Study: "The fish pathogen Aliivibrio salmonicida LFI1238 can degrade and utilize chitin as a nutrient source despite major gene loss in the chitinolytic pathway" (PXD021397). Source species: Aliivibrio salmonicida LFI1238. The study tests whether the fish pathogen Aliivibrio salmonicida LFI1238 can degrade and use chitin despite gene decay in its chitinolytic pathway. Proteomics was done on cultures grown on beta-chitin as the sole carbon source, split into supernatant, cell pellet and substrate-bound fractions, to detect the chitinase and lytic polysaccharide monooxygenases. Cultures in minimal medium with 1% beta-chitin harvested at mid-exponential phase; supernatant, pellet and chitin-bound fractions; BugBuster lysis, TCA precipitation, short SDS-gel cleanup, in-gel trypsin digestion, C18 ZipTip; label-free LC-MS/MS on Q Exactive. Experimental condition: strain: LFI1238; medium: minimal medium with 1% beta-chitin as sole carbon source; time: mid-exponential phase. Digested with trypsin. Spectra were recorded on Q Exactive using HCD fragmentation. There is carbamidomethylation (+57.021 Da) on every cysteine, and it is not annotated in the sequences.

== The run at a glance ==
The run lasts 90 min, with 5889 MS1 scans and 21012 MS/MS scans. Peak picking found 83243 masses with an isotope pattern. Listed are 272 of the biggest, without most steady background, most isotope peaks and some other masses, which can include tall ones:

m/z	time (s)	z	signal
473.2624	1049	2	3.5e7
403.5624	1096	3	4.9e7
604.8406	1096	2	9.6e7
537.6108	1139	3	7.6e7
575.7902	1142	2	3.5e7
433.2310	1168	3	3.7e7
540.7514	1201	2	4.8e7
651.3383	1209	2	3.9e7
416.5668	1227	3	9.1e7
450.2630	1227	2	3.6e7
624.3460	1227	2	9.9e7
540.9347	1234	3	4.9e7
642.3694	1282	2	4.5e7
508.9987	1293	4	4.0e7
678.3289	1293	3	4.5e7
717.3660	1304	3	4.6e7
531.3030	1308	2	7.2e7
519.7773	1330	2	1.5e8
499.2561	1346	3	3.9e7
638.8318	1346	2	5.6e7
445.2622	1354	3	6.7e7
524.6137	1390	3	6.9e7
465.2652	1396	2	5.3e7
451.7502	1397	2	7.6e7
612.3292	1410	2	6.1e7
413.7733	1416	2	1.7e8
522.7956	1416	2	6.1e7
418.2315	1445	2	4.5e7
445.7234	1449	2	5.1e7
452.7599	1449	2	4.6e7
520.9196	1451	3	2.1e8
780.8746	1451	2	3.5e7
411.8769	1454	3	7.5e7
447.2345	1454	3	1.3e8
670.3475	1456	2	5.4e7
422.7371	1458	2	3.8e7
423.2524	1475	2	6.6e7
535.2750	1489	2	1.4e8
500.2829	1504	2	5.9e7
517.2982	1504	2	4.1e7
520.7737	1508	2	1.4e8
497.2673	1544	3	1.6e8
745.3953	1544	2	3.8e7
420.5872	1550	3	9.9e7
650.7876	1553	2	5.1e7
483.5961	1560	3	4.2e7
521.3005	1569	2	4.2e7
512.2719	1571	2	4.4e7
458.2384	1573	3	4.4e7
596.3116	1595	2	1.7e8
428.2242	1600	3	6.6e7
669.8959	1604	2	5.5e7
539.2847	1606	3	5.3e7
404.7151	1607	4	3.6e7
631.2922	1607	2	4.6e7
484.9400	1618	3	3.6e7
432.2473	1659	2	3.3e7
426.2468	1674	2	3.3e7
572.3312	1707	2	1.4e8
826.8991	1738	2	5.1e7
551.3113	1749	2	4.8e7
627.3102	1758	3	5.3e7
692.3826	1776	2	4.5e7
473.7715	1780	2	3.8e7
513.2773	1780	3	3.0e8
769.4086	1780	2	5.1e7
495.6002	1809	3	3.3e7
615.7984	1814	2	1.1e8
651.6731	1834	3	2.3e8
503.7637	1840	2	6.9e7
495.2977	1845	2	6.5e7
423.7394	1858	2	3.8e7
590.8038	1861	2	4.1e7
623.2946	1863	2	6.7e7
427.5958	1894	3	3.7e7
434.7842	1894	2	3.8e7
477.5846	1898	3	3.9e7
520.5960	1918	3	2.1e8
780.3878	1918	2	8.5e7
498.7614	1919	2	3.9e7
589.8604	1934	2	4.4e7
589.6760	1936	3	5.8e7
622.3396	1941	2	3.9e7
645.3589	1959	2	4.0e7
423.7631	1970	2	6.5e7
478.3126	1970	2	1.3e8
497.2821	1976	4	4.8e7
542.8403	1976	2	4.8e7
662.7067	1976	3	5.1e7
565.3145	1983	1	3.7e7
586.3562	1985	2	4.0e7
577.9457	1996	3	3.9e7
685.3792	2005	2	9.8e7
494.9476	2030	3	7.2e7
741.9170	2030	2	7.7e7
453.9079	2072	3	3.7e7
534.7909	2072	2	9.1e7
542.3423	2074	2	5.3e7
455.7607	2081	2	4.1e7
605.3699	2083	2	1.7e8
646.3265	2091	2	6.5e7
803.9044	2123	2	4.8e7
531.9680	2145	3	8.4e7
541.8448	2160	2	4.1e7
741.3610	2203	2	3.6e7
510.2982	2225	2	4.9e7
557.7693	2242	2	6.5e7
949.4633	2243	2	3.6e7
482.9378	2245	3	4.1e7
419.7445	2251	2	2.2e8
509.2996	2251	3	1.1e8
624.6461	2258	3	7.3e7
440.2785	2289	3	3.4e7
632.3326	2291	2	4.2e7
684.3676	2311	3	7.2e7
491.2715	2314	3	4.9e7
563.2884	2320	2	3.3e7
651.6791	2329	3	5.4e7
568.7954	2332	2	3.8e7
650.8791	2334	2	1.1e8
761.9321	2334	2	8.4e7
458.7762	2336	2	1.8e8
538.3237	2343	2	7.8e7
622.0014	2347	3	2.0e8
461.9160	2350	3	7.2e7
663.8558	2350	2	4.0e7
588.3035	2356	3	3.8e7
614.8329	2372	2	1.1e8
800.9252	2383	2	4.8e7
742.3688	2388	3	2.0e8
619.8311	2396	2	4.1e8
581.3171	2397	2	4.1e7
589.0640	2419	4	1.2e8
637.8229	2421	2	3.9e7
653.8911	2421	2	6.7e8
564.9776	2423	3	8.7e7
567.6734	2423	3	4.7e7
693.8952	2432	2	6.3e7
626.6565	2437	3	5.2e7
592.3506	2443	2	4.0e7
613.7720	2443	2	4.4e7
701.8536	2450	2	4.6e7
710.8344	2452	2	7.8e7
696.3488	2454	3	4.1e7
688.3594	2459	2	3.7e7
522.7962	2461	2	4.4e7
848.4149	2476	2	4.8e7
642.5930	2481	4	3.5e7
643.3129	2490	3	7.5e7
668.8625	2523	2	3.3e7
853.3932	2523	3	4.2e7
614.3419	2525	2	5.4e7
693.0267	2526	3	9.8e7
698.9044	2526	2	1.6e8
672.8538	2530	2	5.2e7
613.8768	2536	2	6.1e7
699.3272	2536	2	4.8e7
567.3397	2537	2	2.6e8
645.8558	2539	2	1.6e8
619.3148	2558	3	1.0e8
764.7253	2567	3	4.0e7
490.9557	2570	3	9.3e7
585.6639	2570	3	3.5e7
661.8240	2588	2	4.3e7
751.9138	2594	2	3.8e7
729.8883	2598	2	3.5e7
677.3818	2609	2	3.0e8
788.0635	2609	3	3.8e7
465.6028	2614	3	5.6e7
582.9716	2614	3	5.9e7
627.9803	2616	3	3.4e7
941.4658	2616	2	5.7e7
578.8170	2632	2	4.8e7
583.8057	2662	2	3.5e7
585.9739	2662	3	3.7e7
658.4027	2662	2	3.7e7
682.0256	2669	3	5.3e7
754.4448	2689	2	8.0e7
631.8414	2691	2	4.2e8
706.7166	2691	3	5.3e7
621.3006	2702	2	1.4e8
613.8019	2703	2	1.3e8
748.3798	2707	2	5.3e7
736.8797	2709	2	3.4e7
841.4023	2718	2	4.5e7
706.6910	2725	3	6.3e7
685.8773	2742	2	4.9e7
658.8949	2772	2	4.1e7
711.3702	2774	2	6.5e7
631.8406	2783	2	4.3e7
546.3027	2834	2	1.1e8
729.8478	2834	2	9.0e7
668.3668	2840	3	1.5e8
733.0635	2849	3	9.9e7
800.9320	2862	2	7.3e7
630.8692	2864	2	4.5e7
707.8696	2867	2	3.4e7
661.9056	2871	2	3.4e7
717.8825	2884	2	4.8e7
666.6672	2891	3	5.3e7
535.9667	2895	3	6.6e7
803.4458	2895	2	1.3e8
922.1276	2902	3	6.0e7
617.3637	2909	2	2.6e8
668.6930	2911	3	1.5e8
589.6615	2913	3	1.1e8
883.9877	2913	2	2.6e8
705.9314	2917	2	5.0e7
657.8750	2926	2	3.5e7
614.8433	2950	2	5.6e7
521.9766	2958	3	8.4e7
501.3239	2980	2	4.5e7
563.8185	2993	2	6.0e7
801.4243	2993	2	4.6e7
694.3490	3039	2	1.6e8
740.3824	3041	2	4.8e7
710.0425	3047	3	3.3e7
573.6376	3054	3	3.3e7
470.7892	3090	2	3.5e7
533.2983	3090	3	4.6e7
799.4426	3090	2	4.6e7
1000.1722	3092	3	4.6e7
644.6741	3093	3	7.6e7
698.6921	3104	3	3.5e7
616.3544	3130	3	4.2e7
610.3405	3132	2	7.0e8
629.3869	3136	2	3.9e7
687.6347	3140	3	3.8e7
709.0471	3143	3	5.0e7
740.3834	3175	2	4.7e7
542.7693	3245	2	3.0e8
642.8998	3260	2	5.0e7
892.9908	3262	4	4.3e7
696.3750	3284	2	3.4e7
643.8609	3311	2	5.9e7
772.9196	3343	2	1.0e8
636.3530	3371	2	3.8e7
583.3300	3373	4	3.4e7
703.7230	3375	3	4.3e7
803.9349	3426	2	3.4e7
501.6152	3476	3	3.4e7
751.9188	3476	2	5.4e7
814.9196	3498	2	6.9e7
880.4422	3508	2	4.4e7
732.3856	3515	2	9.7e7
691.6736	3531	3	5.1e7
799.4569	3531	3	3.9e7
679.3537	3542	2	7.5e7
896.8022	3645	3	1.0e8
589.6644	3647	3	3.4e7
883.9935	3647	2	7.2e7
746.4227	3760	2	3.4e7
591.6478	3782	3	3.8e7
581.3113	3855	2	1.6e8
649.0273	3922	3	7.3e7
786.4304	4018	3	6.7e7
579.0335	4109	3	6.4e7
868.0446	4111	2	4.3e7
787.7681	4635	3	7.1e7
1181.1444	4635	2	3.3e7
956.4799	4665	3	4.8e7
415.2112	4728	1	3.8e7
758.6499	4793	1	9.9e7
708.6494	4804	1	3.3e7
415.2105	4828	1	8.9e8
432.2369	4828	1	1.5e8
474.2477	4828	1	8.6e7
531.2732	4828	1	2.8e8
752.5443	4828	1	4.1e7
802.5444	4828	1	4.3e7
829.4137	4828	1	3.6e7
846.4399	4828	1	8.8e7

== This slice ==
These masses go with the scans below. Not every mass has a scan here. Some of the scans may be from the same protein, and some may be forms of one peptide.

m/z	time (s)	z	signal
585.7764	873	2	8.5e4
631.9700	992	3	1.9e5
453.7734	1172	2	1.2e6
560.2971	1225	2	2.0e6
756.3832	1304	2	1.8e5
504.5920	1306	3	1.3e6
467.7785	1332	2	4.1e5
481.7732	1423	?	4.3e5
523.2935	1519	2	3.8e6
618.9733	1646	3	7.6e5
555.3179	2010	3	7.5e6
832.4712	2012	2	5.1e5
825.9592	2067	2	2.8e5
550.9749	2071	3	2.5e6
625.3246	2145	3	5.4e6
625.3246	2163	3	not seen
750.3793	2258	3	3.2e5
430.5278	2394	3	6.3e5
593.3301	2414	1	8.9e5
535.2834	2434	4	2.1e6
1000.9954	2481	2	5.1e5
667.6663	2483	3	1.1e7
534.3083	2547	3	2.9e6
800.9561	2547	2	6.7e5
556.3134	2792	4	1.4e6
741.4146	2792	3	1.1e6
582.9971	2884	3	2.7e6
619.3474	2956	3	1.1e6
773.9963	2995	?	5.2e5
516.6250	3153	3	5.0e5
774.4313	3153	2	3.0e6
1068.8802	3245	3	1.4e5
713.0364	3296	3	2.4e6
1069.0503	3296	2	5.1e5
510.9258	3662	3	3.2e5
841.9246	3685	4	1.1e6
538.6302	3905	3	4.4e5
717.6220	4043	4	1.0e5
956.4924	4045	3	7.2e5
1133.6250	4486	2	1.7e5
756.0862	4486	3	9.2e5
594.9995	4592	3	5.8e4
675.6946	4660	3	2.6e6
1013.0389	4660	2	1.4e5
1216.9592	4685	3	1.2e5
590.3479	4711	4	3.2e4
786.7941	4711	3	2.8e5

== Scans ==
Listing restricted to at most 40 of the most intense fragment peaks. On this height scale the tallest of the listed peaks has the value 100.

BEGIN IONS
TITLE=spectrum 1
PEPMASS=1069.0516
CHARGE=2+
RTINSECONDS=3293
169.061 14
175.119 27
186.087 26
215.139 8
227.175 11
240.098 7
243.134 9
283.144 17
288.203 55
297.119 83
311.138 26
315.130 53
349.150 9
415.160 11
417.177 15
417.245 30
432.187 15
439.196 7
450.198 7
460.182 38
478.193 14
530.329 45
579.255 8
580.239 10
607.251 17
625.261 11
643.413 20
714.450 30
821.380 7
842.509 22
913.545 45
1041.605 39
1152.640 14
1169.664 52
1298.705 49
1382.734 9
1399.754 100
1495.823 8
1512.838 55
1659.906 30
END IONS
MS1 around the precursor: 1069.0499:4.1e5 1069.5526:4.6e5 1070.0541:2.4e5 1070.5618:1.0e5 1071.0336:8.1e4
Candidate: EGQYFLTEQQAQAILELR [confident, 99%]
From: DNA gyrase subunit A (gyrA, B6EN41)
Ion assignments: b2-H2O (169.061), y1 (175.119), int GQ (186.087), int LT (215.139), int IL (227.175), int LE (243.134), int YF-CO (283.144), y2 (288.203), b3-H2O (297.119), int YF (311.138), b3 (315.130), int GQY (349.150), y3 (417.245), int QYF (439.196), a4 (450.198), b4-H2O (460.182), b4 (478.193), y4 (530.329), b5-H2O (607.251), b5 (625.261), y5 (643.413), y6 (714.450), b7-H2O (821.380), y7 (842.509), y8 (913.545), y9 (1041.605), y10-NH3 (1152.640), y10 (1169.664), y11 (1298.705), y12-NH3 (1382.734), y12 (1399.754), y13-NH3 (1495.823), y13 (1512.838), y14 (1659.906)

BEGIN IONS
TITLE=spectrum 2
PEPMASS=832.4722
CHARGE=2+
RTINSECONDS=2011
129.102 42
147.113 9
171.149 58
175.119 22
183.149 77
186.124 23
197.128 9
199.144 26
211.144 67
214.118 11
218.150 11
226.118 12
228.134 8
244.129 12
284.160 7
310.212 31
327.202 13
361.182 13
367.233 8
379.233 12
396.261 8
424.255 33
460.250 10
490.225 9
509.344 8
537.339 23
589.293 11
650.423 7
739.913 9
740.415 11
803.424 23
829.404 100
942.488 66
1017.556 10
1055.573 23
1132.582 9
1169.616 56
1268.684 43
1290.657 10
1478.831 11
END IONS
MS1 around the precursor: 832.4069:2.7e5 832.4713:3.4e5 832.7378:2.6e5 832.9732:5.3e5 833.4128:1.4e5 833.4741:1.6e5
Candidate: GKPIVNILPLEEGER [confident, 98%]
From: DNA gyrase subunit A (gyrA, B6EN41)
Ion assignments: y1 (175.119), int PI-CO (183.149), b2 (186.124), int PI (211.144), int VN (214.118), int NI (228.134), int PIV (310.212), int IVN (327.202), y3 (361.182), b4-NH3 (379.233), b4 (396.261), int PIVN (424.255), y4 (490.225), int PIVNI (537.339), int PIVNIL (650.423), y13²⁺ (739.913), y13²⁺ 13C (740.415), y7 (829.404), y8 (942.488), y9 (1055.573), y10 (1169.616), y11 (1268.684), y13 (1478.831)

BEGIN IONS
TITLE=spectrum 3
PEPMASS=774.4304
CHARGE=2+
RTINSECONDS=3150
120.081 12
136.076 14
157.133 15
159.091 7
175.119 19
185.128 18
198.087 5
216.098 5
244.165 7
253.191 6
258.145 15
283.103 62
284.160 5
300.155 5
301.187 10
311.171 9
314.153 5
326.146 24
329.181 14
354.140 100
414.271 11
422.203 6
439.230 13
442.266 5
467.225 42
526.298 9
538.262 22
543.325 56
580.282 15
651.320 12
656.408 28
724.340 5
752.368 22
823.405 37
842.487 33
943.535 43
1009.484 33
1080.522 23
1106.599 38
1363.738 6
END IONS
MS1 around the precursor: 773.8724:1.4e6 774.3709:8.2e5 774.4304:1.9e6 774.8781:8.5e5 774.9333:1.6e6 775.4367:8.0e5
Candidate: LASGLYTWLPTGLR [confident, 99%]
From: Proline--tRNA ligase (proS, B6EHZ8)
Ion assignments: imm(Y) (136.076), a2 (157.133), imm(W) (159.091), y1 (175.119), b2 (185.128), int ASG-H2O (198.087), int ASG (216.098), a3 (244.165), int SGL (258.145), a4 (301.187), b4-H2O (311.171), b4 (329.181), a5 (414.271), b5 (442.266), y5-NH3 (526.298), y5 (543.325), y6 (656.408), y7 (842.487), y8 (943.535), y9 (1106.599), y12 (1363.738)

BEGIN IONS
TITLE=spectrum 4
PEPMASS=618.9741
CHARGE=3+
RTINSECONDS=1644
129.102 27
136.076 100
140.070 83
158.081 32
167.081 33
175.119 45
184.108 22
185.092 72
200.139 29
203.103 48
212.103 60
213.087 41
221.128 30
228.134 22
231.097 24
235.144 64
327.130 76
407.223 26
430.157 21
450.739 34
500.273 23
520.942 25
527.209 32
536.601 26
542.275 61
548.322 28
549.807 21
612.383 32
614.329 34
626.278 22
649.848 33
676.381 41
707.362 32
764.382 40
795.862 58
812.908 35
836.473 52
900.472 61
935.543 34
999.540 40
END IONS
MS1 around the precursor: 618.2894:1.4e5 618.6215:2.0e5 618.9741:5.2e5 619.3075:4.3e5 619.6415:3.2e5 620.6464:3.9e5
Candidate: ETPNDAEVVSHQLM[Oxidation]LR [confident, 99%]
From: Proline--tRNA ligase (proS, B6EHZ8)
Ion assignments: y1 (175.119), a2 (203.103), b2-H2O (213.087), b2 (231.097), int PND (327.130), y6²⁺ (407.223), int NDAE (430.157), y7²⁺ (450.739), y8²⁺ (500.273), int PNDAE (527.209), y14³⁺ (542.275), y4 (548.322), y9²⁺ (549.807), y5-CH4SO (612.383), y10²⁺ (614.329), int PNDAEV (626.278), y11²⁺ (649.848), y5 (676.381), y12²⁺ (707.362), y13²⁺ (764.382), y14²⁺ (812.908), y7-CH4SO (836.473), y7 (900.472), y8-CH4SO (935.543), y8 (999.540)

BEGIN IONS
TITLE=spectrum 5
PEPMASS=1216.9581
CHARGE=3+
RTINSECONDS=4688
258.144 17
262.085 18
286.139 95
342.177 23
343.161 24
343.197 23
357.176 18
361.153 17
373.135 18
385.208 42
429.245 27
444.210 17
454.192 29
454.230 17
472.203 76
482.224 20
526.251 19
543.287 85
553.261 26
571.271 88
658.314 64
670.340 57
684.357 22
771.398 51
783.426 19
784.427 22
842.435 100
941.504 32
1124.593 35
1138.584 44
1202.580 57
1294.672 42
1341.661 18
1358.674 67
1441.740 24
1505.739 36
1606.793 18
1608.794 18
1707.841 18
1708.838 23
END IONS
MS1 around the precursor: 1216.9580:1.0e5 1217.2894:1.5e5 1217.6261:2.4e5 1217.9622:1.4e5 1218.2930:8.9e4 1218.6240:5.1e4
Candidate: DAVGEVVLNNLFSLTQLQTTFGVNM[Oxidation]VALDNGQPK [confident, 99%]
From: DNA gyrase subunit A (gyrA, B6EN41)
Ion assignments: a3 (258.144), int NM[Oxidation] (262.085), b3 (286.139), int LNN (342.177), b4 (343.161), int LTQ (343.197), int AVGE (357.176), int VNM[Oxidation] (361.153), int VGEV (385.208), y4 (429.245), a5 (444.210), b5-H2O (454.192), b5 (472.203), y5 (543.287), b6-H2O (553.261), b6 (571.271), y6 (658.314), b7 (670.340), y7 (771.398), b8 (783.426), y8 (842.435), y9 (941.504), b11 (1124.593), y11-CH4SO (1138.584), y11 (1202.580), y13-CH4SO (1294.672), b13-NH3 (1341.661), y14-CH4SO (1441.740), y14 (1505.739), y15 (1606.793), y16 (1707.841), y16 13C (1708.838)

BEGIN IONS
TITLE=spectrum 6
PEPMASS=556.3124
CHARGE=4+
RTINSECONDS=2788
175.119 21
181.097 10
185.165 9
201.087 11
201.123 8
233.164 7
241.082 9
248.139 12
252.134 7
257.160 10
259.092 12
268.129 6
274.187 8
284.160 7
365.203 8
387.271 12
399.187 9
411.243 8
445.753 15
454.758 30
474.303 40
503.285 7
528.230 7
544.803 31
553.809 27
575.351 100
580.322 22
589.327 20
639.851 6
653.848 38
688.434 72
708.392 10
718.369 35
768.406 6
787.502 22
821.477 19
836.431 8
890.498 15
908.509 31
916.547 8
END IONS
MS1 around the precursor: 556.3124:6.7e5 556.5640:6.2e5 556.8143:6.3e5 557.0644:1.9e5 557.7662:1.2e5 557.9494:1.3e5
Candidate: HARPFVLSPTAEEVITSLVR [confident, 99%]
From: Proline--tRNA ligase (proS, B6EHZ8)
Ion assignments: y1 (175.119), int AE (201.087), int LS (201.123), int EE-H2O (241.082), y2-NH3 (257.160), int EE (259.092), y2 (274.187), b3 (365.203), y3 (387.271), int PTAE (399.187), b7²⁺ (411.243), b8-H2O²⁺ (445.753), b8²⁺ (454.758), y4 (474.303), b9²⁺ (503.285), int PTAEE (528.230), b10-H2O²⁺ (544.803), b10²⁺ (553.809), y5 (575.351), b11-H2O²⁺ (580.322), b11²⁺ (589.327), b12²⁺ (653.848), y6 (688.434), b6 (708.392), b13²⁺ (718.369), y7 (787.502), b7 (821.477), b8-H2O (890.498), b8 (908.509), y8 (916.547)

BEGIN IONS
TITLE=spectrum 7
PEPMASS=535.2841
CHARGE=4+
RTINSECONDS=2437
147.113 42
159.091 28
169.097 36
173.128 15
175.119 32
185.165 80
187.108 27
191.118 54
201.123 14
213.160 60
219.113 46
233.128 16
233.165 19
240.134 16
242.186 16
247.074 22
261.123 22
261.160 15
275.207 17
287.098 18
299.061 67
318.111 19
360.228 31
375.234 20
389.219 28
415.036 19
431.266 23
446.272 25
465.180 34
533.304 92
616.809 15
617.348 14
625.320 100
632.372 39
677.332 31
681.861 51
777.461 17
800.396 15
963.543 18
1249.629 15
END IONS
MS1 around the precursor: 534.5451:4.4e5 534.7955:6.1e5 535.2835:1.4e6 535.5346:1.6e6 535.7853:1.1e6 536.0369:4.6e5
Candidate: VLFAMDVLGNDWNKPYKK [confident, 99%]
From: DNA gyrase subunit A (gyrA, B6EN41)
Ion assignments: y1 (147.113), imm(W) (159.091), a2 (185.165), int FA-CO (191.118), b2 (213.160), int FA (219.113), int PY-CO (233.128), int LF-CO (233.165), int MD (247.074), int PY (261.123), int LF (261.160), y2 (275.207), int GND (287.098), int AMD (318.111), b3 (360.228), int KPY (389.219), b4 (431.266), int FAMD (465.180), y10-NH3²⁺ (616.809), y10²⁺ (625.320), b6 (677.332), y11²⁺ (681.861), y6 (777.461), y7 (963.543), y10 (1249.629)

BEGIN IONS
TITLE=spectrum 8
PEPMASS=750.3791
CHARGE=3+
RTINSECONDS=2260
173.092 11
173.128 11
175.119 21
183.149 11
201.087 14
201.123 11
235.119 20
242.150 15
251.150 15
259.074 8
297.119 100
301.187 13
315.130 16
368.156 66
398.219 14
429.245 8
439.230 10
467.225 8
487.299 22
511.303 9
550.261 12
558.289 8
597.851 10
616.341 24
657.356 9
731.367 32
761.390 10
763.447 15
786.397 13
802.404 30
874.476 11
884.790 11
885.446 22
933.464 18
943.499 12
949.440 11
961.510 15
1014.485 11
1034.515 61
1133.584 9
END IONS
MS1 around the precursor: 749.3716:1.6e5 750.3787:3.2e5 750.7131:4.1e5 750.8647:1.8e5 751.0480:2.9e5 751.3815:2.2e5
Candidate: AENLPHVLSPLEM[Oxidation]ADEAQLR [confident, 99%]
From: Proline--tRNA ligase (proS, B6EHZ8)
Ion assignments: a2 (173.092), int LS-CO (173.128), y1 (175.119), b2 (201.087), int LS (201.123), int PH (235.119), int QL (242.150), b3-H2O (297.119), b3 (315.130), y4 (487.299), y5 (616.341), y6 (731.367), b7 (761.390), y7 (802.404), b8 (874.476), y8-CH4SO (885.446), b9-H2O (943.499), y8 (949.440), b9 (961.510), y9-CH4SO (1014.485)

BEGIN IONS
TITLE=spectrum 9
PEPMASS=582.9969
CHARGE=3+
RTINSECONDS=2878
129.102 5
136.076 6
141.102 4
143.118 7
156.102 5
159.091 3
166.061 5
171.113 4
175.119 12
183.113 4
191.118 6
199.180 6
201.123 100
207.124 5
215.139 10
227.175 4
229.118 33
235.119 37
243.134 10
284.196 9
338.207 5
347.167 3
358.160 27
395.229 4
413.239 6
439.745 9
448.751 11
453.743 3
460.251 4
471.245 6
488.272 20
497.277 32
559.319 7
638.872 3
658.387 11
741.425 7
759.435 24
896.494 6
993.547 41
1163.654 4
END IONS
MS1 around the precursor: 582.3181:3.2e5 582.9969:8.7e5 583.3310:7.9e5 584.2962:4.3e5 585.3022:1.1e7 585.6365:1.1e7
Candidate: DIELIGIPHTVVIGDR [confident, 99%]
From: Proline--tRNA ligase (proS, B6EHZ8)
Ion assignments: int IG-CO (143.118), int IG (171.113), y1 (175.119), int LI-CO (199.180), a2 (201.123), int PH-CO (207.124), int IE-CO (215.139), int LI (227.175), b2 (229.118), int PH (235.119), int IE (243.134), int LIG (284.196), y3 (347.167), b3 (358.160), int ELIG (413.239), y8-H2O²⁺ (439.745), y8²⁺ (448.751), y4 (460.251), b4 (471.245), y9-H2O²⁺ (488.272), y9²⁺ (497.277), y5 (559.319), y12²⁺ (638.872), y6 (658.387), y7-H2O (741.425), y7 (759.435), y8 (896.494), y9 (993.547), y11 (1163.654)

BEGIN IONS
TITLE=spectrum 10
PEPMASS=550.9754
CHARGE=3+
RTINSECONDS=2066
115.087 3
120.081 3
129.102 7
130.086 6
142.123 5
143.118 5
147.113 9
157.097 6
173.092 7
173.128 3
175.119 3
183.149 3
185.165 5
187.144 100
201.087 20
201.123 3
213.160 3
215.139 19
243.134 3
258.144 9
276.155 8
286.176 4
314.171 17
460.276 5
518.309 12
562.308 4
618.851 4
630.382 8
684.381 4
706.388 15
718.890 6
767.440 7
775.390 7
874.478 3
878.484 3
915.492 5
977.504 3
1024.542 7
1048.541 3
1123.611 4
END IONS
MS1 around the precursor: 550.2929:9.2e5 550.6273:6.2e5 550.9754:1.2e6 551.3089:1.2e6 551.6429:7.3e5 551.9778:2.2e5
Candidate: TIAELVEQHGIAIEK [confident, 99%]
From: Proline--tRNA ligase (proS, B6EHZ8)
Ion assignments: y1-H2O (129.102), y1-NH3 (130.086), y1 (147.113), int AE-CO (173.092), int LV-CO (185.165), a2 (187.144), int AE (201.087), int LV (213.160), b2 (215.139), int EL (243.134), y2-H2O (258.144), y2 (276.155), b3 (286.176), int IAE (314.171), y4 (460.276), y10²⁺ (562.308), y11²⁺ (618.851), y6 (630.382), y13²⁺ (718.890), y7 (767.440), y9 (1024.542), y10 (1123.611)
Apparently also in the isolation window: RFTLPCPAPLSAYR [z=3] - y1 (175.119), b4 (518.309), y6 (706.388), b6 (775.390), y8 (874.478)

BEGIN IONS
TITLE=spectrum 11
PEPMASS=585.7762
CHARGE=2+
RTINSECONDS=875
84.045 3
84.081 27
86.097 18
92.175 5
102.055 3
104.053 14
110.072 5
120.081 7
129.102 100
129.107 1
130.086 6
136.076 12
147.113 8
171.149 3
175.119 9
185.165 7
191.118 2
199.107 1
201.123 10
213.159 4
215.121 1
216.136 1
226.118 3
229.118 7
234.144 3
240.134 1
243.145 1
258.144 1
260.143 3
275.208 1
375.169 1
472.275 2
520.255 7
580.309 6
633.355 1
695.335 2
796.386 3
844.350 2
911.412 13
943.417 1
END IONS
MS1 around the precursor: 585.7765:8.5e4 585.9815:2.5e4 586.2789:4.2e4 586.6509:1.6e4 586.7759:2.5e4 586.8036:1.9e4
Candidate: MKDTDYIER [confident, 99%]
From: DNA gyrase subunit A (gyrA, B6EN41)
Ion assignments: imm(E-H2O) (84.045), imm(K-NH3) (84.081), imm(L/I) (86.097), imm(E) (102.055), imm(M) (104.053), imm(Y) (136.076), y1 (175.119), b2 (260.143), b3 (375.169), y8²⁺ (520.255), y4 (580.309), y5 (695.335), y6 (796.386), y7 (911.412)

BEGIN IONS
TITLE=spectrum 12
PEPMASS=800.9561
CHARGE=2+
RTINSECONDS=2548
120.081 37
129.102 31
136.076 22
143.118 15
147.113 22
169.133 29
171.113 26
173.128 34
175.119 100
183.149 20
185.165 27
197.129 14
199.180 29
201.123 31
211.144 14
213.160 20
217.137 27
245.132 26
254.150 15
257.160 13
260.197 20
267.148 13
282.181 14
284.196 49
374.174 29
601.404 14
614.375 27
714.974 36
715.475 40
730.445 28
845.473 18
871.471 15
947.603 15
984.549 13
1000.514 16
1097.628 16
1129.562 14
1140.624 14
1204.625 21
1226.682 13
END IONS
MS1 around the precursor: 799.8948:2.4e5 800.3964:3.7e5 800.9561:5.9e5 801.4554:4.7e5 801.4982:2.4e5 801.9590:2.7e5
Candidate: LMEIIRDELITVR [confident, 99%]
From: DNA gyrase subunit A (gyrA, B6EN41)
Ion assignments: y1 (175.119), a2 (217.137), b2 (245.132), y2-NH3 (257.160), b3 (374.174), y5 (601.404), y10²⁺ (614.375), y6 (730.445), y7 (845.473), b7 (871.471), y8-NH3 (984.549), b8 (1000.514), y9-NH3 (1097.628), b10 (1226.682)

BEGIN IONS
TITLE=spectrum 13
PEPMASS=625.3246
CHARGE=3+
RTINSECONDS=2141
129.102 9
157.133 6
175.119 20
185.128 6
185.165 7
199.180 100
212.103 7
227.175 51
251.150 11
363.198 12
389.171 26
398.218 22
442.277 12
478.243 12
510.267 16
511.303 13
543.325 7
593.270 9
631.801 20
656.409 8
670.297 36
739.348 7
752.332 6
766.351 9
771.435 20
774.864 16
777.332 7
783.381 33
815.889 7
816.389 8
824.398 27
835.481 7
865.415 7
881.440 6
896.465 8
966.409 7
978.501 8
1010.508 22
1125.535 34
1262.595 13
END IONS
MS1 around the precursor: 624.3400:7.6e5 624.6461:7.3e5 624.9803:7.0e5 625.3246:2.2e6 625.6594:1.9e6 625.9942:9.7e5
Candidate: LLVANTHDNILCFSTR [confident, 99%]
From: DNA gyrase subunit A (gyrA, B6EN41)
Ion assignments: y1 (175.119), a2 (199.180), b2 (227.175), y3 (363.198), y4 (510.267), y10²⁺ (631.801), y5 (670.297), y12²⁺ (739.348), y6-NH3 (766.351), y13²⁺ (774.864), y6 (783.381), y14-NH3²⁺ (815.889), y14-NH3²⁺ 13C (816.389), y14²⁺ (824.398), y7 (896.465), b9 (978.501), y8 (1010.508), y9 (1125.535), y10 (1262.595)
Apparently also in the isolation window: MKVEITGNNIDITPGIR [z=3] - y4 (442.277), y5 (543.325), y6 (656.409), y7 (771.435)

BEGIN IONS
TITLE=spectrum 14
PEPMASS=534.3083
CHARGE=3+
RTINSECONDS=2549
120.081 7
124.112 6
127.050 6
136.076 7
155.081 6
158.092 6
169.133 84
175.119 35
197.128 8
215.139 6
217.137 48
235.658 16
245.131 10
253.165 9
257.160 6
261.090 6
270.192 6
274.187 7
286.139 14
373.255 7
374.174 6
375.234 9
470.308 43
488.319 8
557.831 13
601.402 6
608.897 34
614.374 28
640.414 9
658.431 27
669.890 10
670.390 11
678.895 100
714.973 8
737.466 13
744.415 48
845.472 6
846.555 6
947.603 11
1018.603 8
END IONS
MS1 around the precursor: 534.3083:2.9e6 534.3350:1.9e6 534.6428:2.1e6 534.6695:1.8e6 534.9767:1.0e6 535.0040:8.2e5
Same neutral mass as scan 12, in a different charge state and at about the same time. Recurring here: scan 12's b2, b3, y1, y5, y7 and y10²⁺.
Candidate: LMEIIRDELITVR [confident, 99%]
From: DNA gyrase subunit A (gyrA, B6EN41)
Ion assignments: y1-NH3 (158.092), y1 (175.119), int IT-H2O (197.128), int IT (215.139), a2 (217.137), y4-H2O²⁺ (235.658), b2 (245.131), y2-NH3 (257.160), int ME (261.090), int IR (270.192), y2 (274.187), b3 (374.174), y3 (375.234), y4-H2O (470.308), y4 (488.319), y9²⁺ (557.831), y5 (601.402), y10²⁺ (614.374), y11-H2O²⁺ (669.890), y11-H2O²⁺ 13C (670.390), y11²⁺ (678.895), y12²⁺ (744.415), y7 (845.472)
Apparently also in the isolation window: GDLVIRPLPGLPVVR [z=3] - b3 (286.139), y3 (373.255), y6 (640.414), y7 (737.466), y9 (947.603), b10 (1018.603)

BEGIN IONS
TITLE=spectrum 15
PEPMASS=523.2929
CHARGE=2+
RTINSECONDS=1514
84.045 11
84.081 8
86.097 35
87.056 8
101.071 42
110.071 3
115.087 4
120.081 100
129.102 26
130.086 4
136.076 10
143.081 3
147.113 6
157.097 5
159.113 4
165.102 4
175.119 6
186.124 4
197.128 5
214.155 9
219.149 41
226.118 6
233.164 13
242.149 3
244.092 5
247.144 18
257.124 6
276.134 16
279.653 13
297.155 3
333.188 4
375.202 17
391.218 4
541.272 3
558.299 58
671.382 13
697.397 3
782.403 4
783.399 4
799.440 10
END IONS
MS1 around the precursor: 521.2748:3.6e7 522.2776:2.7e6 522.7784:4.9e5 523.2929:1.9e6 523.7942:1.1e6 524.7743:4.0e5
Candidate: VFQLPQASR [confident, 99%]
From: DNA gyrase subunit A (gyrA, B6EN41)
Ion assignments: imm(Q-NH3) (84.045), imm(L/I) (86.097), imm(Q) (101.071), imm(F) (120.081), y1 (175.119), int QL-CO (214.155), a2 (219.149), int PQ (226.118), int QL (242.149), b2 (247.144), int FQ (276.134), y5²⁺ (279.653), int PQA (297.155), y3 (333.188), b3 (375.202), y7-H2O²⁺ (391.218), y5-NH3 (541.272), y5 (558.299), y6 (671.382), y7 (799.440)

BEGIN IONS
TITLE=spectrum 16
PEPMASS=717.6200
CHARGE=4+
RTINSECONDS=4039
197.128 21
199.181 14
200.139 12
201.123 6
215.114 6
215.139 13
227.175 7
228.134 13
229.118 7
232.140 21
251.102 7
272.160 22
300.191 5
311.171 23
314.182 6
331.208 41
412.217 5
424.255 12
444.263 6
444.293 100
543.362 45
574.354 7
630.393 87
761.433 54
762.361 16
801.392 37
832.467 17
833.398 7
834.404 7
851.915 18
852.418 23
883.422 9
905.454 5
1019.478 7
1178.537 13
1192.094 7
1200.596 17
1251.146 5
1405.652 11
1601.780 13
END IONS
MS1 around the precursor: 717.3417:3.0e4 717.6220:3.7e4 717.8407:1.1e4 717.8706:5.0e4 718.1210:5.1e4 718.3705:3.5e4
Candidate: GITPVNIEDELRGSYLDYAMSVIVGR [fairly confident, 90%]
From: DNA gyrase subunit A (gyrA, B6EN41)
Ion assignments: int PV (197.128), int NI-CO (200.139), int LD-CO (201.123), y2-NH3 (215.114), int IT (215.139), int NI (228.134), int LD (229.118), y2 (232.140), int SY (251.102), b3 (272.160), int SVI (300.191), int PVN (311.171), y3-NH3 (314.182), y3 (331.208), int TPVN (412.217), int PVNI (424.255), y4 (444.293), y5 (543.362), y6 (630.393), y7 (761.433), y8 (832.467), y21²⁺ (1200.596)

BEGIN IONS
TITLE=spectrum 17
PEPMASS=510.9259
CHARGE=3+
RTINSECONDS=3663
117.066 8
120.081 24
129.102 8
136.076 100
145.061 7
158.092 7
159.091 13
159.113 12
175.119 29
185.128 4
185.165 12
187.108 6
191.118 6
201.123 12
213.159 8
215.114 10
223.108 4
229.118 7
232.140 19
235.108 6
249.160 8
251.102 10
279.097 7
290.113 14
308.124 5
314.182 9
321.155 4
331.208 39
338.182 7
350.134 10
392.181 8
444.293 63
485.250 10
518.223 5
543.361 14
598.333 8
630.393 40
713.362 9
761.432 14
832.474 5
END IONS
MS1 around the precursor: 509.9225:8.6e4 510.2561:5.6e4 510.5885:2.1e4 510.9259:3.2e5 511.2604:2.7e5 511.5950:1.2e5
Compared with scan 16, the neutral mass is about 1336.70 Da lighter. Shared peaks include that scan's y2, y3, y4, y5, y6, y7 and y8.
Candidate: GSYLDYAMSVIVGR [confident, 99%]
From: DNA gyrase subunit A (gyrA, B6EN41)
Ion assignments: a2 (117.066), imm(Y) (136.076), b2 (145.061), y1-NH3 (158.092), int SV-CO (159.113), y1 (175.119), int VI-CO (185.165), int SV (187.108), int LD-CO (201.123), int VI (213.159), y2-NH3 (215.114), int SY-CO (223.108), int LD (229.118), y2 (232.140), int YA (235.108), int SY (251.102), int DY (279.097), b3-H2O (290.113), b3 (308.124), y3-NH3 (314.182), y3 (331.208), int DYA (350.134), int YLD (392.181), y4 (444.293), b5-H2O (518.223), y5 (543.361), y6 (630.393), y7 (761.432), y8 (832.474)

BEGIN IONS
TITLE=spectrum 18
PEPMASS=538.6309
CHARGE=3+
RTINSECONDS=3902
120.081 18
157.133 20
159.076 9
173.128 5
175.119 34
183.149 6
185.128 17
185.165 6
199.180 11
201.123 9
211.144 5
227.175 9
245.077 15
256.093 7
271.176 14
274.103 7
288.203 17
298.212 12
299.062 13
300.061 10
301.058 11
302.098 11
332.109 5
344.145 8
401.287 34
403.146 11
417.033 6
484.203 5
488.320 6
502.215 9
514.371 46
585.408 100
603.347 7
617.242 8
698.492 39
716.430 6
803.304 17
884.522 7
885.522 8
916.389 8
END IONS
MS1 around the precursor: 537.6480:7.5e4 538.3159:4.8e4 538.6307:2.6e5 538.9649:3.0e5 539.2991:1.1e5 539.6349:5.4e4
Candidate: ASDEVDADIIALIIR [confident, 99%]
From: Proline--tRNA ligase (proS, B6EHZ8)
Ion assignments: b2 (159.076), y1 (175.119), int II-CO (199.180), int II (227.175), int DE (245.077), b3-H2O (256.093), y2-NH3 (271.176), b3 (274.103), y2 (288.203), int IIA (298.212), int DAD (302.098), int SDE (332.109), int DEV (344.145), y3 (401.287), b4 (403.146), b5-H2O (484.203), b5 (502.215), y4 (514.371), y5 (585.408), b6 (617.242), y6 (698.492), b8 (803.304), b9 (916.389)
Apparently also in the isolation window: AIANPLFPALDSLLR [z=3] - b2 (185.128), y4 (488.320), y5 (603.347), y6 (716.430), y8 (884.522)

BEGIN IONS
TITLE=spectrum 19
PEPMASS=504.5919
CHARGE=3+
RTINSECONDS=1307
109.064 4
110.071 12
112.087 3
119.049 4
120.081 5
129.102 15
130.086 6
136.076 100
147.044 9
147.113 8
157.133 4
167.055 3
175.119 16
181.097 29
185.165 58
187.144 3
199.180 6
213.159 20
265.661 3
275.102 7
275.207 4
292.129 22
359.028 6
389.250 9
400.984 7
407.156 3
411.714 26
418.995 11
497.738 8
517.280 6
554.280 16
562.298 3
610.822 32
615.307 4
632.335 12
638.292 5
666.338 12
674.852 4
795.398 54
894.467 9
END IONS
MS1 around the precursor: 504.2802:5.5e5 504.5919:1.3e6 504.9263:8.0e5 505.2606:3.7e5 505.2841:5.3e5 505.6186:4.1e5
Candidate: YQILGDYEAQRR [confident, 99%]
From: DNA gyrase subunit A (gyrA, B6EN41)
Ion assignments: imm(R-NH3) (112.087), imm(Y) (136.076), y1 (175.119), y4²⁺ (265.661), b2-NH3 (275.102), b2 (292.129), y6²⁺ (411.714), y8²⁺ (497.738), y9²⁺ (554.280), y10²⁺ (610.822), y11-NH3²⁺ (666.338), y11²⁺ (674.852)
Apparently also in the isolation window: IVYQDLTR [z=2] - b2 (213.159), y3 (389.250), y5 (632.335), y6 (795.398), y7 (894.467)

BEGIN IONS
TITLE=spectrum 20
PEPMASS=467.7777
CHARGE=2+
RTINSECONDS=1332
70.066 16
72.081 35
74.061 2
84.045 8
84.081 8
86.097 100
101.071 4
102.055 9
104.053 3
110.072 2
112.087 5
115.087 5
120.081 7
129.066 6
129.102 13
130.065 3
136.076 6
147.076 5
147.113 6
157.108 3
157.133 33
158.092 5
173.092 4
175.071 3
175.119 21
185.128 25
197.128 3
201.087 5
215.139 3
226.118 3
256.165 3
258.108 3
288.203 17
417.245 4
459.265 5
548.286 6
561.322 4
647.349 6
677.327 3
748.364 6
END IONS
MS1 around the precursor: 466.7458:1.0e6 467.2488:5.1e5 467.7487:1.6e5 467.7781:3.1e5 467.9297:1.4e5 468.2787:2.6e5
Candidate: RTIFELR [confident, 98%]
From: DNA gyrase subunit A (gyrA, B6EN41)
Ion assignments: imm(T) (74.061), imm(E-H2O) (84.045), imm(L/I) (86.097), imm(E) (102.055), imm(R-NH3) (112.087), imm(F) (120.081), y1-H2O (157.108), y1-NH3 (158.092), y1 (175.119), int TI-H2O (197.128), int TI (215.139), y2 (288.203), y3 (417.245), p-NH3²⁺ (459.265), b5 (647.349)
Apparently also in the isolation window: LAAEMLER [z=2] - b2 (185.128), b3 (256.165), y4 (548.286), y5 (677.327), y6 (748.364)

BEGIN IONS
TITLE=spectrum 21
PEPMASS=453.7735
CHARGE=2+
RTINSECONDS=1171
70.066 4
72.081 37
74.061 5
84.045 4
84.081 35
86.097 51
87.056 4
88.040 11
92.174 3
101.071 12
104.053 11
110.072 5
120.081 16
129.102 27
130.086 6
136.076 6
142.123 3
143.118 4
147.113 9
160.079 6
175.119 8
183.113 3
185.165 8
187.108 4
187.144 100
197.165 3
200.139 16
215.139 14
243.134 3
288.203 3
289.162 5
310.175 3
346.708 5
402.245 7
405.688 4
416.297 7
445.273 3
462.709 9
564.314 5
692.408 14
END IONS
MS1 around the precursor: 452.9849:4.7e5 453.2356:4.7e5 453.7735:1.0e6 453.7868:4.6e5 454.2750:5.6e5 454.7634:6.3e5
Candidate: TIFELRK [fairly confident, 90%]
From: DNA gyrase subunit A (gyrA, B6EN41)
Ion assignments: a1 (74.061), imm(E-H2O) (84.045), imm(K-NH3) (84.081), imm(L/I) (86.097), imm(F) (120.081), y1-H2O (129.102), y1-NH3 (130.086), y1 (147.113), a2 (187.144), b2 (215.139), int EL (243.134), y5²⁺ (346.708), y3 (416.297), y5 (692.408)

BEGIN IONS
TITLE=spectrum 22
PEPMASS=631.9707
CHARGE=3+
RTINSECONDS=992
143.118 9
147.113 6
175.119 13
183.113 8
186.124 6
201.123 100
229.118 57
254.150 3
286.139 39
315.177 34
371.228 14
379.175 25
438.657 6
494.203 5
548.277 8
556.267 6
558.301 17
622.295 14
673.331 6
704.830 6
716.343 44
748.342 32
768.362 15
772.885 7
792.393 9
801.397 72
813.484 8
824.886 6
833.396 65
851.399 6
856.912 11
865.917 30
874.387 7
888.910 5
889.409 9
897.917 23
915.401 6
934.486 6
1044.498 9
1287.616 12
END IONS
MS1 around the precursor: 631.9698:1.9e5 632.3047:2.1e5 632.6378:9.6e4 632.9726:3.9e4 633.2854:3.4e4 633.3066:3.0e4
Candidate: VEGISALRDESDKDGM[Oxidation]R [confident, 99%]
From: DNA gyrase subunit A (gyrA, B6EN41)
Ion assignments: y1 (175.119), a2 (201.123), b2 (229.118), b3 (286.139), y3-CH4SO (315.177), y3 (379.175), y4 (494.203), y5-CH4SO (558.301), y5 (622.295), y12²⁺ (704.830), y13-CH4SO²⁺ (716.343), y13²⁺ (748.342), y15-CH4SO²⁺ (801.397), y15-NH3²⁺ (824.886), y15²⁺ (833.396), y16-CH4SO²⁺ (865.917), y16-H2O²⁺ (888.910), y16-NH3²⁺ (889.409), y16²⁺ (897.917)

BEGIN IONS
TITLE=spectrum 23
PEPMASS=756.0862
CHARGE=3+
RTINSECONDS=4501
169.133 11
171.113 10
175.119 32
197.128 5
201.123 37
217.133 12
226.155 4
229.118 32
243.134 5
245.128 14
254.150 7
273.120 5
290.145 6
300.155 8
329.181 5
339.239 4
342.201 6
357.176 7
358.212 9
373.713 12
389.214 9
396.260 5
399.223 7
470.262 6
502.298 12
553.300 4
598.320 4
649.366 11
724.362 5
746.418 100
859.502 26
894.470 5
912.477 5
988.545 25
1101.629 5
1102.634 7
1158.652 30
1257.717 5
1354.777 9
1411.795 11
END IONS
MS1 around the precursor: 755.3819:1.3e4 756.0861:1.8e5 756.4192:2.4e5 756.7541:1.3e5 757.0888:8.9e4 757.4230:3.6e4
Candidate: DLIGAGAGSLGPVGLELPFIVDR [confident, 99%]
From: Proline--tRNA ligase (proS, B6EHZ8)
Ion assignments: int PV-CO (169.133), int IG (171.113), y1 (175.119), int PV (197.128), a2 (201.123), int PF-CO (217.133), b2 (229.118), int LE (243.134), int PF (245.128), int GPV (254.150), y2-NH3 (273.120), y2 (290.145), int GLE (300.155), int AGSL (329.181), b3 (342.201), int LPF (358.212), y6²⁺ (373.713), y3 (389.214), b4 (399.223), b5 (470.262), y4 (502.298), b7 (598.320), y5 (649.366), b9-H2O (724.362), y6 (746.418), y7 (859.502), b11-H2O (894.470), b11 (912.477), y8 (988.545), y9 (1101.629), y9 13C (1102.634), y10 (1158.652), y11 (1257.717), y12 (1354.777), y13 (1411.795)

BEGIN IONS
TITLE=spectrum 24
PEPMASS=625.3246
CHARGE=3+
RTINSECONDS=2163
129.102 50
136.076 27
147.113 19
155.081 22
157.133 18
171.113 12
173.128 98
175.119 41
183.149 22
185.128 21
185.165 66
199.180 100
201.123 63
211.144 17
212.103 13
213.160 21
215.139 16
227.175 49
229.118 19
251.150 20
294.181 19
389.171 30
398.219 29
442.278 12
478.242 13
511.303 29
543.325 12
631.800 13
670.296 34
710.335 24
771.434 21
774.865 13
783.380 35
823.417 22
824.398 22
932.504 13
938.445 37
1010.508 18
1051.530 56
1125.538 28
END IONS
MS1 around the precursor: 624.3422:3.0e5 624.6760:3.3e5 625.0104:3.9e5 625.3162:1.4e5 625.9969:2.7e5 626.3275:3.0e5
Same precursor as scan 13 and at about the same time. The peaks in common include scan 13's y1, y5, y6, y8, y9, y10²⁺, y13²⁺ and y14²⁺.
Candidate: LLVANTHDNILCFSTR [confident, 99%]
From: DNA gyrase subunit A (gyrA, B6EN41)
Ion assignments: y1 (175.119), a2 (199.180), b2 (227.175), y10²⁺ (631.800), y5 (670.296), y13²⁺ (774.865), y6 (783.380), y14²⁺ (824.398), y8 (1010.508), y9 (1125.538)

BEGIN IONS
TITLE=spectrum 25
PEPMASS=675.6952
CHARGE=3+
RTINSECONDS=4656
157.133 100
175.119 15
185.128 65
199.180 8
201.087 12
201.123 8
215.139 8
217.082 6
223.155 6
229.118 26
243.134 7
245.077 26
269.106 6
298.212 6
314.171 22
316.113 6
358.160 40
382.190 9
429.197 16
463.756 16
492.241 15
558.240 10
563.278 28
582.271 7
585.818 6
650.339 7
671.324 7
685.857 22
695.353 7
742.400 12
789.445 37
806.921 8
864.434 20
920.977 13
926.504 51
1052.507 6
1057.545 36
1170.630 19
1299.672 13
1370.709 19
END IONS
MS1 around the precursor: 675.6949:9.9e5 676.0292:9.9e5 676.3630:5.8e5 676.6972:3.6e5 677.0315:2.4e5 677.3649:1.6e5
Candidate: ALLDEIAELMHILASTER [confident, 99%]
From: DNA gyrase subunit A (gyrA, B6EN41)
Ion assignments: a2 (157.133), y1 (175.119), b2 (185.128), int AE (201.087), int LD-CO (201.123), int EI-CO (215.139), int DE-CO (217.082), int LD (229.118), int EI (243.134), int DE (245.077), int MH (269.106), b3 (298.212), int EIA (314.171), int LDE (358.160), int LMH (382.190), int DEIA (429.197), y8²⁺ (463.756), y4 (492.241), y5 (563.278), y10²⁺ (585.818), y11²⁺ (650.339), y12²⁺ (685.857), y13²⁺ (742.400), y7 (789.445), y14²⁺ (806.921), y15²⁺ (864.434), y16²⁺ (920.977), y8 (926.504), y9 (1057.545), y10 (1170.630), y11 (1299.672), y12 (1370.709)

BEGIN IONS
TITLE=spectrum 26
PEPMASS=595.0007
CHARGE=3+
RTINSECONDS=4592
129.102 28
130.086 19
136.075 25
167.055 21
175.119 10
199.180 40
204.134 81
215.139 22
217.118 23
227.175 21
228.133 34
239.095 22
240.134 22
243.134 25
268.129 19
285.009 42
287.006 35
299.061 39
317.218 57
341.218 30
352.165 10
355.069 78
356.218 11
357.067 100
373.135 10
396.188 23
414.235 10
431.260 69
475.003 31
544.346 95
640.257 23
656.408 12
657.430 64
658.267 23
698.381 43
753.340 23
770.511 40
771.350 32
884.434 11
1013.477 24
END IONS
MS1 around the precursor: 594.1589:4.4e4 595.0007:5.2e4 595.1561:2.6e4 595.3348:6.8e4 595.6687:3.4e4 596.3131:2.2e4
Candidate: none found

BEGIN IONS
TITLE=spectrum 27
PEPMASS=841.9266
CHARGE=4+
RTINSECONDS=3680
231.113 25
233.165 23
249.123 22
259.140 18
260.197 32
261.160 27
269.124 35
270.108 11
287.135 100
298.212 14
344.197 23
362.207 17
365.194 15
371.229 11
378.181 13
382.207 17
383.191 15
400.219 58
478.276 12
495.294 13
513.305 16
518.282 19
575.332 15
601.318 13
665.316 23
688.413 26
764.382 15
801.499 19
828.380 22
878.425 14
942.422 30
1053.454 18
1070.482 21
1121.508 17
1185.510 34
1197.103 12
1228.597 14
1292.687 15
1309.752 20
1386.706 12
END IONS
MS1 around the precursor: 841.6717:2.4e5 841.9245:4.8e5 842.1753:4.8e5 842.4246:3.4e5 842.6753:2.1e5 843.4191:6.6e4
Candidate: no reliable match
Seems to contain ions of: NTALLFTFPLINHLINNNQDQNYM[Oxidation]EEIK [z=4] - y2 (260.197), b3 (287.135), b4 (400.219), b5 (513.305), y4 (518.282), y5 (665.316), y6 (828.380), y7 (942.422), y8 (1070.482), y9 (1185.510)

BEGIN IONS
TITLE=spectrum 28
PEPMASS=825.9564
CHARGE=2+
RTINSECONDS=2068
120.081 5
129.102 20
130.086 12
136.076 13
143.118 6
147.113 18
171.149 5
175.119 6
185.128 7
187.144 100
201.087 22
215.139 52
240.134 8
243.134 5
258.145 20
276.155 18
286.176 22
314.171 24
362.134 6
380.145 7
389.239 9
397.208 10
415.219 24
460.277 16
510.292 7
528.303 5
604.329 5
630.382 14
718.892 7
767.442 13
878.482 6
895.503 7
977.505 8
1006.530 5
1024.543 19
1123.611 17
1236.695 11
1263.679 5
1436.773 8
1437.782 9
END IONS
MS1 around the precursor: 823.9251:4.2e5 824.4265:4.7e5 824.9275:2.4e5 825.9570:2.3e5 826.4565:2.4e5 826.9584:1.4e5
Same neutral mass as scan 10, in a different charge state and at about the same time. Shared peaks include that scan's y1, y2, y4, y6, y7, y9, y10 and y13²⁺.
Candidate: TIAELVEQHGIAIEK [confident, 99%]
From: Proline--tRNA ligase (proS, B6EHZ8)
Ion assignments: y1-H2O (129.102), y1-NH3 (130.086), y1 (147.113), int IA (185.128), a2 (187.144), int AE (201.087), b2 (215.139), int EL (243.134), y2-H2O (258.145), y2 (276.155), b3 (286.176), int IAE (314.171), y3 (389.239), b4-H2O (397.208), b4 (415.219), y4 (460.277), b5-H2O (510.292), b5 (528.303), y6 (630.382), y13²⁺ (718.892), y7 (767.442), y8 (895.503), y9-H2O (1006.530), y9 (1024.543), y10 (1123.611), y11 (1236.695), y13 (1436.773), y13 13C (1437.782)

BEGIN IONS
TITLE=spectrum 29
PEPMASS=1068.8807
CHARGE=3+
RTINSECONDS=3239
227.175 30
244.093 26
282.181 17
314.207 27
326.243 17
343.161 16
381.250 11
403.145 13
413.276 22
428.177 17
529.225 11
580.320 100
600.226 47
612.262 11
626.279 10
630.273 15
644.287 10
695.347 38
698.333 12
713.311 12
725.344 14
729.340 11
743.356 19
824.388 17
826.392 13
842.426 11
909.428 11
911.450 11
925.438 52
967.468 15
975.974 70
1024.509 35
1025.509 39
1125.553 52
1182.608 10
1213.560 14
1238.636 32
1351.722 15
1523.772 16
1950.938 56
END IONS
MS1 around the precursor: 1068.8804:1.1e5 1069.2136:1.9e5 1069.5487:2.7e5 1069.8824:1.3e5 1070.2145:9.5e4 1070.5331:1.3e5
Candidate: LTGEDQVVSLIVPSNEGDILTVTEN[Deamidated]GYGKR [fairly confident, 90%]
From: DNA gyrase subunit A (gyrA, B6EN41)
Ion assignments: int LI (227.175), int DQ (244.093), int SLI (314.207), int LIV (326.243), int DQV (343.161), int TGED (403.145), int VSLI (413.276), int PSNE (428.177), y5 (580.320), int PSNEGD (600.226), b6-H2O (626.279), b6 (644.287), y6 (695.347), b7-H2O (725.344), b7 (743.356), y7 (824.388), b8 (842.426), b9-H2O (911.450), y8 (925.438), y18-NH3²⁺ (967.468), y18²⁺ (975.974), y9 (1024.509), y19²⁺ (1025.509), y10 (1125.553), y11 (1238.636), y14 (1523.772), y18 (1950.938)

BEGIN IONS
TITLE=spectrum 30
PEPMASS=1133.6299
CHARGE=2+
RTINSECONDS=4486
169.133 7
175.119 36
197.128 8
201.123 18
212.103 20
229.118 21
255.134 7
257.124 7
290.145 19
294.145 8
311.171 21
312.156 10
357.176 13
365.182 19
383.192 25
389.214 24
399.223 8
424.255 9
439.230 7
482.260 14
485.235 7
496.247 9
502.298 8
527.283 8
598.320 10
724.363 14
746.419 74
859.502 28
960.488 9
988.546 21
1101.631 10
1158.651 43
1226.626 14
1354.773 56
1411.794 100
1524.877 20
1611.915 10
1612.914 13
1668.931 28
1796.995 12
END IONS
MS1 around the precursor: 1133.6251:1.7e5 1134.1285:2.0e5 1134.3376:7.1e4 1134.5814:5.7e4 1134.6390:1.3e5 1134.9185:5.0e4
The same neutral mass as scan 23, at another charge and at about the same time. Recurring here: that scan's y4, y6, y7, y8, y9, y10, y12 and y13.
Candidate: DLIGAGAGSLGPVGLELPFIVDR [confident, 99%]
From: Proline--tRNA ligase (proS, B6EHZ8)
Ion assignments: int PV-CO (169.133), y1 (175.119), int PV (197.128), a2 (201.123), b2 (229.118), int GAGA (257.124), y2 (290.145), int GPVG (311.171), y3 (389.214), b4 (399.223), y4 (502.298), b6 (527.283), b7 (598.320), b9-H2O (724.363), y6 (746.419), y7 (859.502), y8 (988.546), y9 (1101.631), y10 (1158.651), y12 (1354.773), y13 (1411.794), y14 (1524.877), y15 (1611.915), y15 13C (1612.914), y16 (1668.931), y18 (1796.995)

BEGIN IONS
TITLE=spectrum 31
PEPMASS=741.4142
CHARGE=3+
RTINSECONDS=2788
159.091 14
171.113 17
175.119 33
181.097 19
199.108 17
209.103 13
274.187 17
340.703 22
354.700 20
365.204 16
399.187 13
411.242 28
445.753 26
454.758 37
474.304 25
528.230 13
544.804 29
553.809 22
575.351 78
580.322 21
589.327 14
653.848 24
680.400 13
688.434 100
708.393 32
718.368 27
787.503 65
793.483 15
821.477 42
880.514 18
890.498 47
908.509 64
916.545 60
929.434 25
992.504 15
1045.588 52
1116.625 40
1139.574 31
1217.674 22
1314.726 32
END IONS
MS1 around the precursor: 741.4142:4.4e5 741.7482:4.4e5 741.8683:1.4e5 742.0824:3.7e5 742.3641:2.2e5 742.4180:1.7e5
The same neutral mass as scan 6, in a different charge state and at about the same time. The peaks in common include that scan's b13²⁺, y1, y2, y4, y5, y6, y7 and y8.
Candidate: HARPFVLSPTAEEVITSLVR [confident, 99%]
From: Proline--tRNA ligase (proS, B6EHZ8)
Ion assignments: int PT-CO (171.113), y1 (175.119), int PT-H2O (181.097), int PT (199.108), b2 (209.103), y2 (274.187), b6²⁺ (354.700), b3 (365.204), int PTAE (399.187), b7²⁺ (411.242), b8-H2O²⁺ (445.753), b8²⁺ (454.758), y4 (474.304), int PTAEE (528.230), b10-H2O²⁺ (544.804), b10²⁺ (553.809), y5 (575.351), b11-H2O²⁺ (580.322), b11²⁺ (589.327), b12²⁺ (653.848), a6 (680.400), y6 (688.434), b6 (708.393), b13²⁺ (718.368), y7 (787.503), a7 (793.483), b7 (821.477), a8 (880.514), b8-H2O (890.498), b8 (908.509), y8 (916.545), y9 (1045.588), y10 (1116.625), y11 (1217.674), y12 (1314.726)

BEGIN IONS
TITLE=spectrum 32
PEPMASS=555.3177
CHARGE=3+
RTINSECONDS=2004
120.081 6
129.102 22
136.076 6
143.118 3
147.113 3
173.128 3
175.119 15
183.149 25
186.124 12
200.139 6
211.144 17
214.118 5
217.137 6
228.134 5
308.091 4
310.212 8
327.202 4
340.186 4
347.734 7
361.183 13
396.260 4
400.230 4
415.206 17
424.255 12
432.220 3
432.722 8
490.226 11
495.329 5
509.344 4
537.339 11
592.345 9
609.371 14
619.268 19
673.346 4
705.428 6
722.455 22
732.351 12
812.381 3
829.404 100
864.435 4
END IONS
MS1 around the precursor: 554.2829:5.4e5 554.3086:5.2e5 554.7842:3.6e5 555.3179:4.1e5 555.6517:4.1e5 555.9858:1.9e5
Same neutral mass as scan 2, in a different charge state and at about the same time. Recurring here: that scan's b2, b4, y1, y3, y4 and y7.
Candidate: GKPIVNILPLEEGER [confident, 99%]
From: DNA gyrase subunit A (gyrA, B6EN41)
Ion assignments: y1 (175.119), int PI-CO (183.149), b2 (186.124), int NI-CO (200.139), int PI (211.144), int VN (214.118), int NI (228.134), int PIV (310.212), int IVN (327.202), int PLE (340.186), y3 (361.183), b4 (396.260), y7²⁺ (415.206), int PIVN (424.255), y4 (490.226), b5 (495.329), int PIVNI (537.339), b6-NH3 (592.345), b6 (609.371), y5 (619.268), b7-NH3 (705.428), b7 (722.455), y6 (732.351), y7-NH3 (812.381), y7 (829.404)

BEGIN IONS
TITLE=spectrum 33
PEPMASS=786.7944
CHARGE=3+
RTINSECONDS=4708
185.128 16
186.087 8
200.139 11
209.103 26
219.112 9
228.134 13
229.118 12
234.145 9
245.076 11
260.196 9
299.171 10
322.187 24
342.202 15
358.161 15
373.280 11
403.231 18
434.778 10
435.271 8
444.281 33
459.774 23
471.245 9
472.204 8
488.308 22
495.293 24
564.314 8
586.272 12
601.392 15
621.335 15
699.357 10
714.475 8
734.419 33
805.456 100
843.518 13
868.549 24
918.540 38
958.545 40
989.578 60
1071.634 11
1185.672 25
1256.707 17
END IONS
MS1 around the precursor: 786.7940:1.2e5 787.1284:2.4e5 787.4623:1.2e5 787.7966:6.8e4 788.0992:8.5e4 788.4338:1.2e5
Candidate: AHILEGLALALANIDEIIDLIK [confident, 99%]
From: DNA gyrase subunit A (gyrA, B6EN41)
Ion assignments: int LA (185.128), int AN (186.087), int NI-CO (200.139), b2 (209.103), int NI (228.134), int ID (229.118), int DE (245.076), y2 (260.196), int LAN (299.171), b3 (322.187), int IID (342.202), int IDE (358.161), y3 (373.280), b8²⁺ (403.231), b4 (435.271), b9²⁺ (459.774), int IDEI (471.245), int NIDE (472.204), y4 (488.308), b10²⁺ (495.293), b5 (564.314), y5 (601.392), b6 (621.335), y6 (714.475), b7 (734.419), b8 (805.456), y7 (843.518), b9 (918.540), y8 (958.545), b10 (989.578), y9 (1071.634), y10 (1185.672), y11 (1256.707)

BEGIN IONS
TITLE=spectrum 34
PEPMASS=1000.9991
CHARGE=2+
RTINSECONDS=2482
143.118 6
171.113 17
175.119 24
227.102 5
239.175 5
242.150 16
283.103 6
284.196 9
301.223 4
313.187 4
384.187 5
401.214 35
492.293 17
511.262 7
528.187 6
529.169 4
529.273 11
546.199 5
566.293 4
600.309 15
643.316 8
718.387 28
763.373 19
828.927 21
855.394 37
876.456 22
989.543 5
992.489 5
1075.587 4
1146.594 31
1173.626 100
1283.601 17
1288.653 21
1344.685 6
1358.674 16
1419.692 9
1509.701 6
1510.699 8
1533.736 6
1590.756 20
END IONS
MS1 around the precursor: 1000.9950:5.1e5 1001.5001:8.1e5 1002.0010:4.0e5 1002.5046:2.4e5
Candidate: AGTDAARPDWLEPEFGIR [fairly confident, 90%]
From: DNA gyrase subunit A (gyrA, B6EN41)
Ion assignments: y1 (175.119), y4 (492.293), b7 (643.316), y6 (718.387), y14²⁺ (828.927), b9 (855.394), p-NH3²⁺ (992.489), y9 (1146.594), b12 (1283.601), y11 (1358.674), b14 (1509.701), b14 13C (1510.699)

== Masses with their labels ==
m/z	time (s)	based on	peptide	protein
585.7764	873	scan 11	MKDTDYIER	gyrA
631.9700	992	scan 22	VEGISALRDESDKDGM[Oxidation]R	gyrA
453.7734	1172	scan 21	TIFELRK	gyrA
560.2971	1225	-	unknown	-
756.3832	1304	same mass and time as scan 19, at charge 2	YQILGDYEAQRR	gyrA
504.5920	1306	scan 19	YQILGDYEAQRR	gyrA
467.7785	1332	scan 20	RTIFELR	gyrA
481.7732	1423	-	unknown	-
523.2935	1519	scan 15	VFQLPQASR	gyrA
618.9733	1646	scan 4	ETPNDAEVVSHQLM[Oxidation]LR	proS
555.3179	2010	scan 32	GKPIVNILPLEEGER	gyrA
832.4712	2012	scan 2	GKPIVNILPLEEGER	gyrA
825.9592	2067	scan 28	TIAELVEQHGIAIEK	proS
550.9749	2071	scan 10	TIAELVEQHGIAIEK	proS
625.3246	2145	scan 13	LLVANTHDNILCFSTR	gyrA
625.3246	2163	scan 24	LLVANTHDNILCFSTR	gyrA
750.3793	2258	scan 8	AENLPHVLSPLEM[Oxidation]ADEAQLR	proS
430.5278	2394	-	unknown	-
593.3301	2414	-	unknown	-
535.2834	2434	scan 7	VLFAMDVLGNDWNKPYKK	gyrA
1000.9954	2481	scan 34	AGTDAARPDWLEPEFGIR	gyrA
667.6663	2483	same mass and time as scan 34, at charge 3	AGTDAARPDWLEPEFGIR	gyrA
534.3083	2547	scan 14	LMEIIRDELITVR	gyrA
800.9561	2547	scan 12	LMEIIRDELITVR	gyrA
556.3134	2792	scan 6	HARPFVLSPTAEEVITSLVR	proS
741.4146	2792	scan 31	HARPFVLSPTAEEVITSLVR	proS
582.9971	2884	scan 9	DIELIGIPHTVVIGDR	proS
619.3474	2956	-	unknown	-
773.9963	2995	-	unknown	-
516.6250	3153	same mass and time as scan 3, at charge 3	LASGLYTWLPTGLR	proS
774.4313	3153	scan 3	LASGLYTWLPTGLR	proS
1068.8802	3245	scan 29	LTGEDQVVSLIVPSNEGDILTVTEN[Deamidated]GYGKR	gyrA
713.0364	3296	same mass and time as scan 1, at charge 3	EGQYFLTEQQAQAILELR	gyrA
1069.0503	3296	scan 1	EGQYFLTEQQAQAILELR	gyrA
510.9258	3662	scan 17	GSYLDYAMSVIVGR	gyrA
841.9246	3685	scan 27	unknown	-
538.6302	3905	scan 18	ASDEVDADIIALIIR	proS
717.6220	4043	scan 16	GITPVNIEDELRGSYLDYAMSVIVGR	gyrA
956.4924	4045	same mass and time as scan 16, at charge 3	GITPVNIEDELRGSYLDYAMSVIVGR	gyrA
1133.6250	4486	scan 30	DLIGAGAGSLGPVGLELPFIVDR	proS
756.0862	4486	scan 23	DLIGAGAGSLGPVGLELPFIVDR	proS
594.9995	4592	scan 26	unknown	-
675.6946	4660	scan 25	ALLDEIAELMHILASTER	gyrA
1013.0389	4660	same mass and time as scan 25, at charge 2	ALLDEIAELMHILASTER	gyrA
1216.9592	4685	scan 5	DAVGEVVLNNLFSLTQLQTTFGVNM[Oxidation]VALDNGQPK	gyrA
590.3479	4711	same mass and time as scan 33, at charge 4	AHILEGLALALANIDEIIDLIK	gyrA
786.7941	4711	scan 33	AHILEGLALALANIDEIIDLIK	gyrA

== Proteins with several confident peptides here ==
- Scans 1, 2, 5, 7, 11, 12, 13, 14, 15, 16, 17, 19, 20, 21, 22, 24, 25, 29, 32, 33 and 34: 18 peptides of DNA gyrase subunit A (gyrA, B6EN41). These scans cover residues 13-38, 54-71, 291-307, 315-348, 370-377, 382-403, 432-467, 485-515, 556-567, 577-601, 609-617, 621-635 and 731-760 of its 885 residues.
- Scans 3, 4, 6, 8, 9, 10, 18, 23, 28, 30 and 31: 8 peptides of Proline--tRNA ligase (proS, B6EHZ8). These scans cover residues 13-28, 35-48, 100-119, 262-276, 285-299, 309-351 and 522-537 of its 571 residues.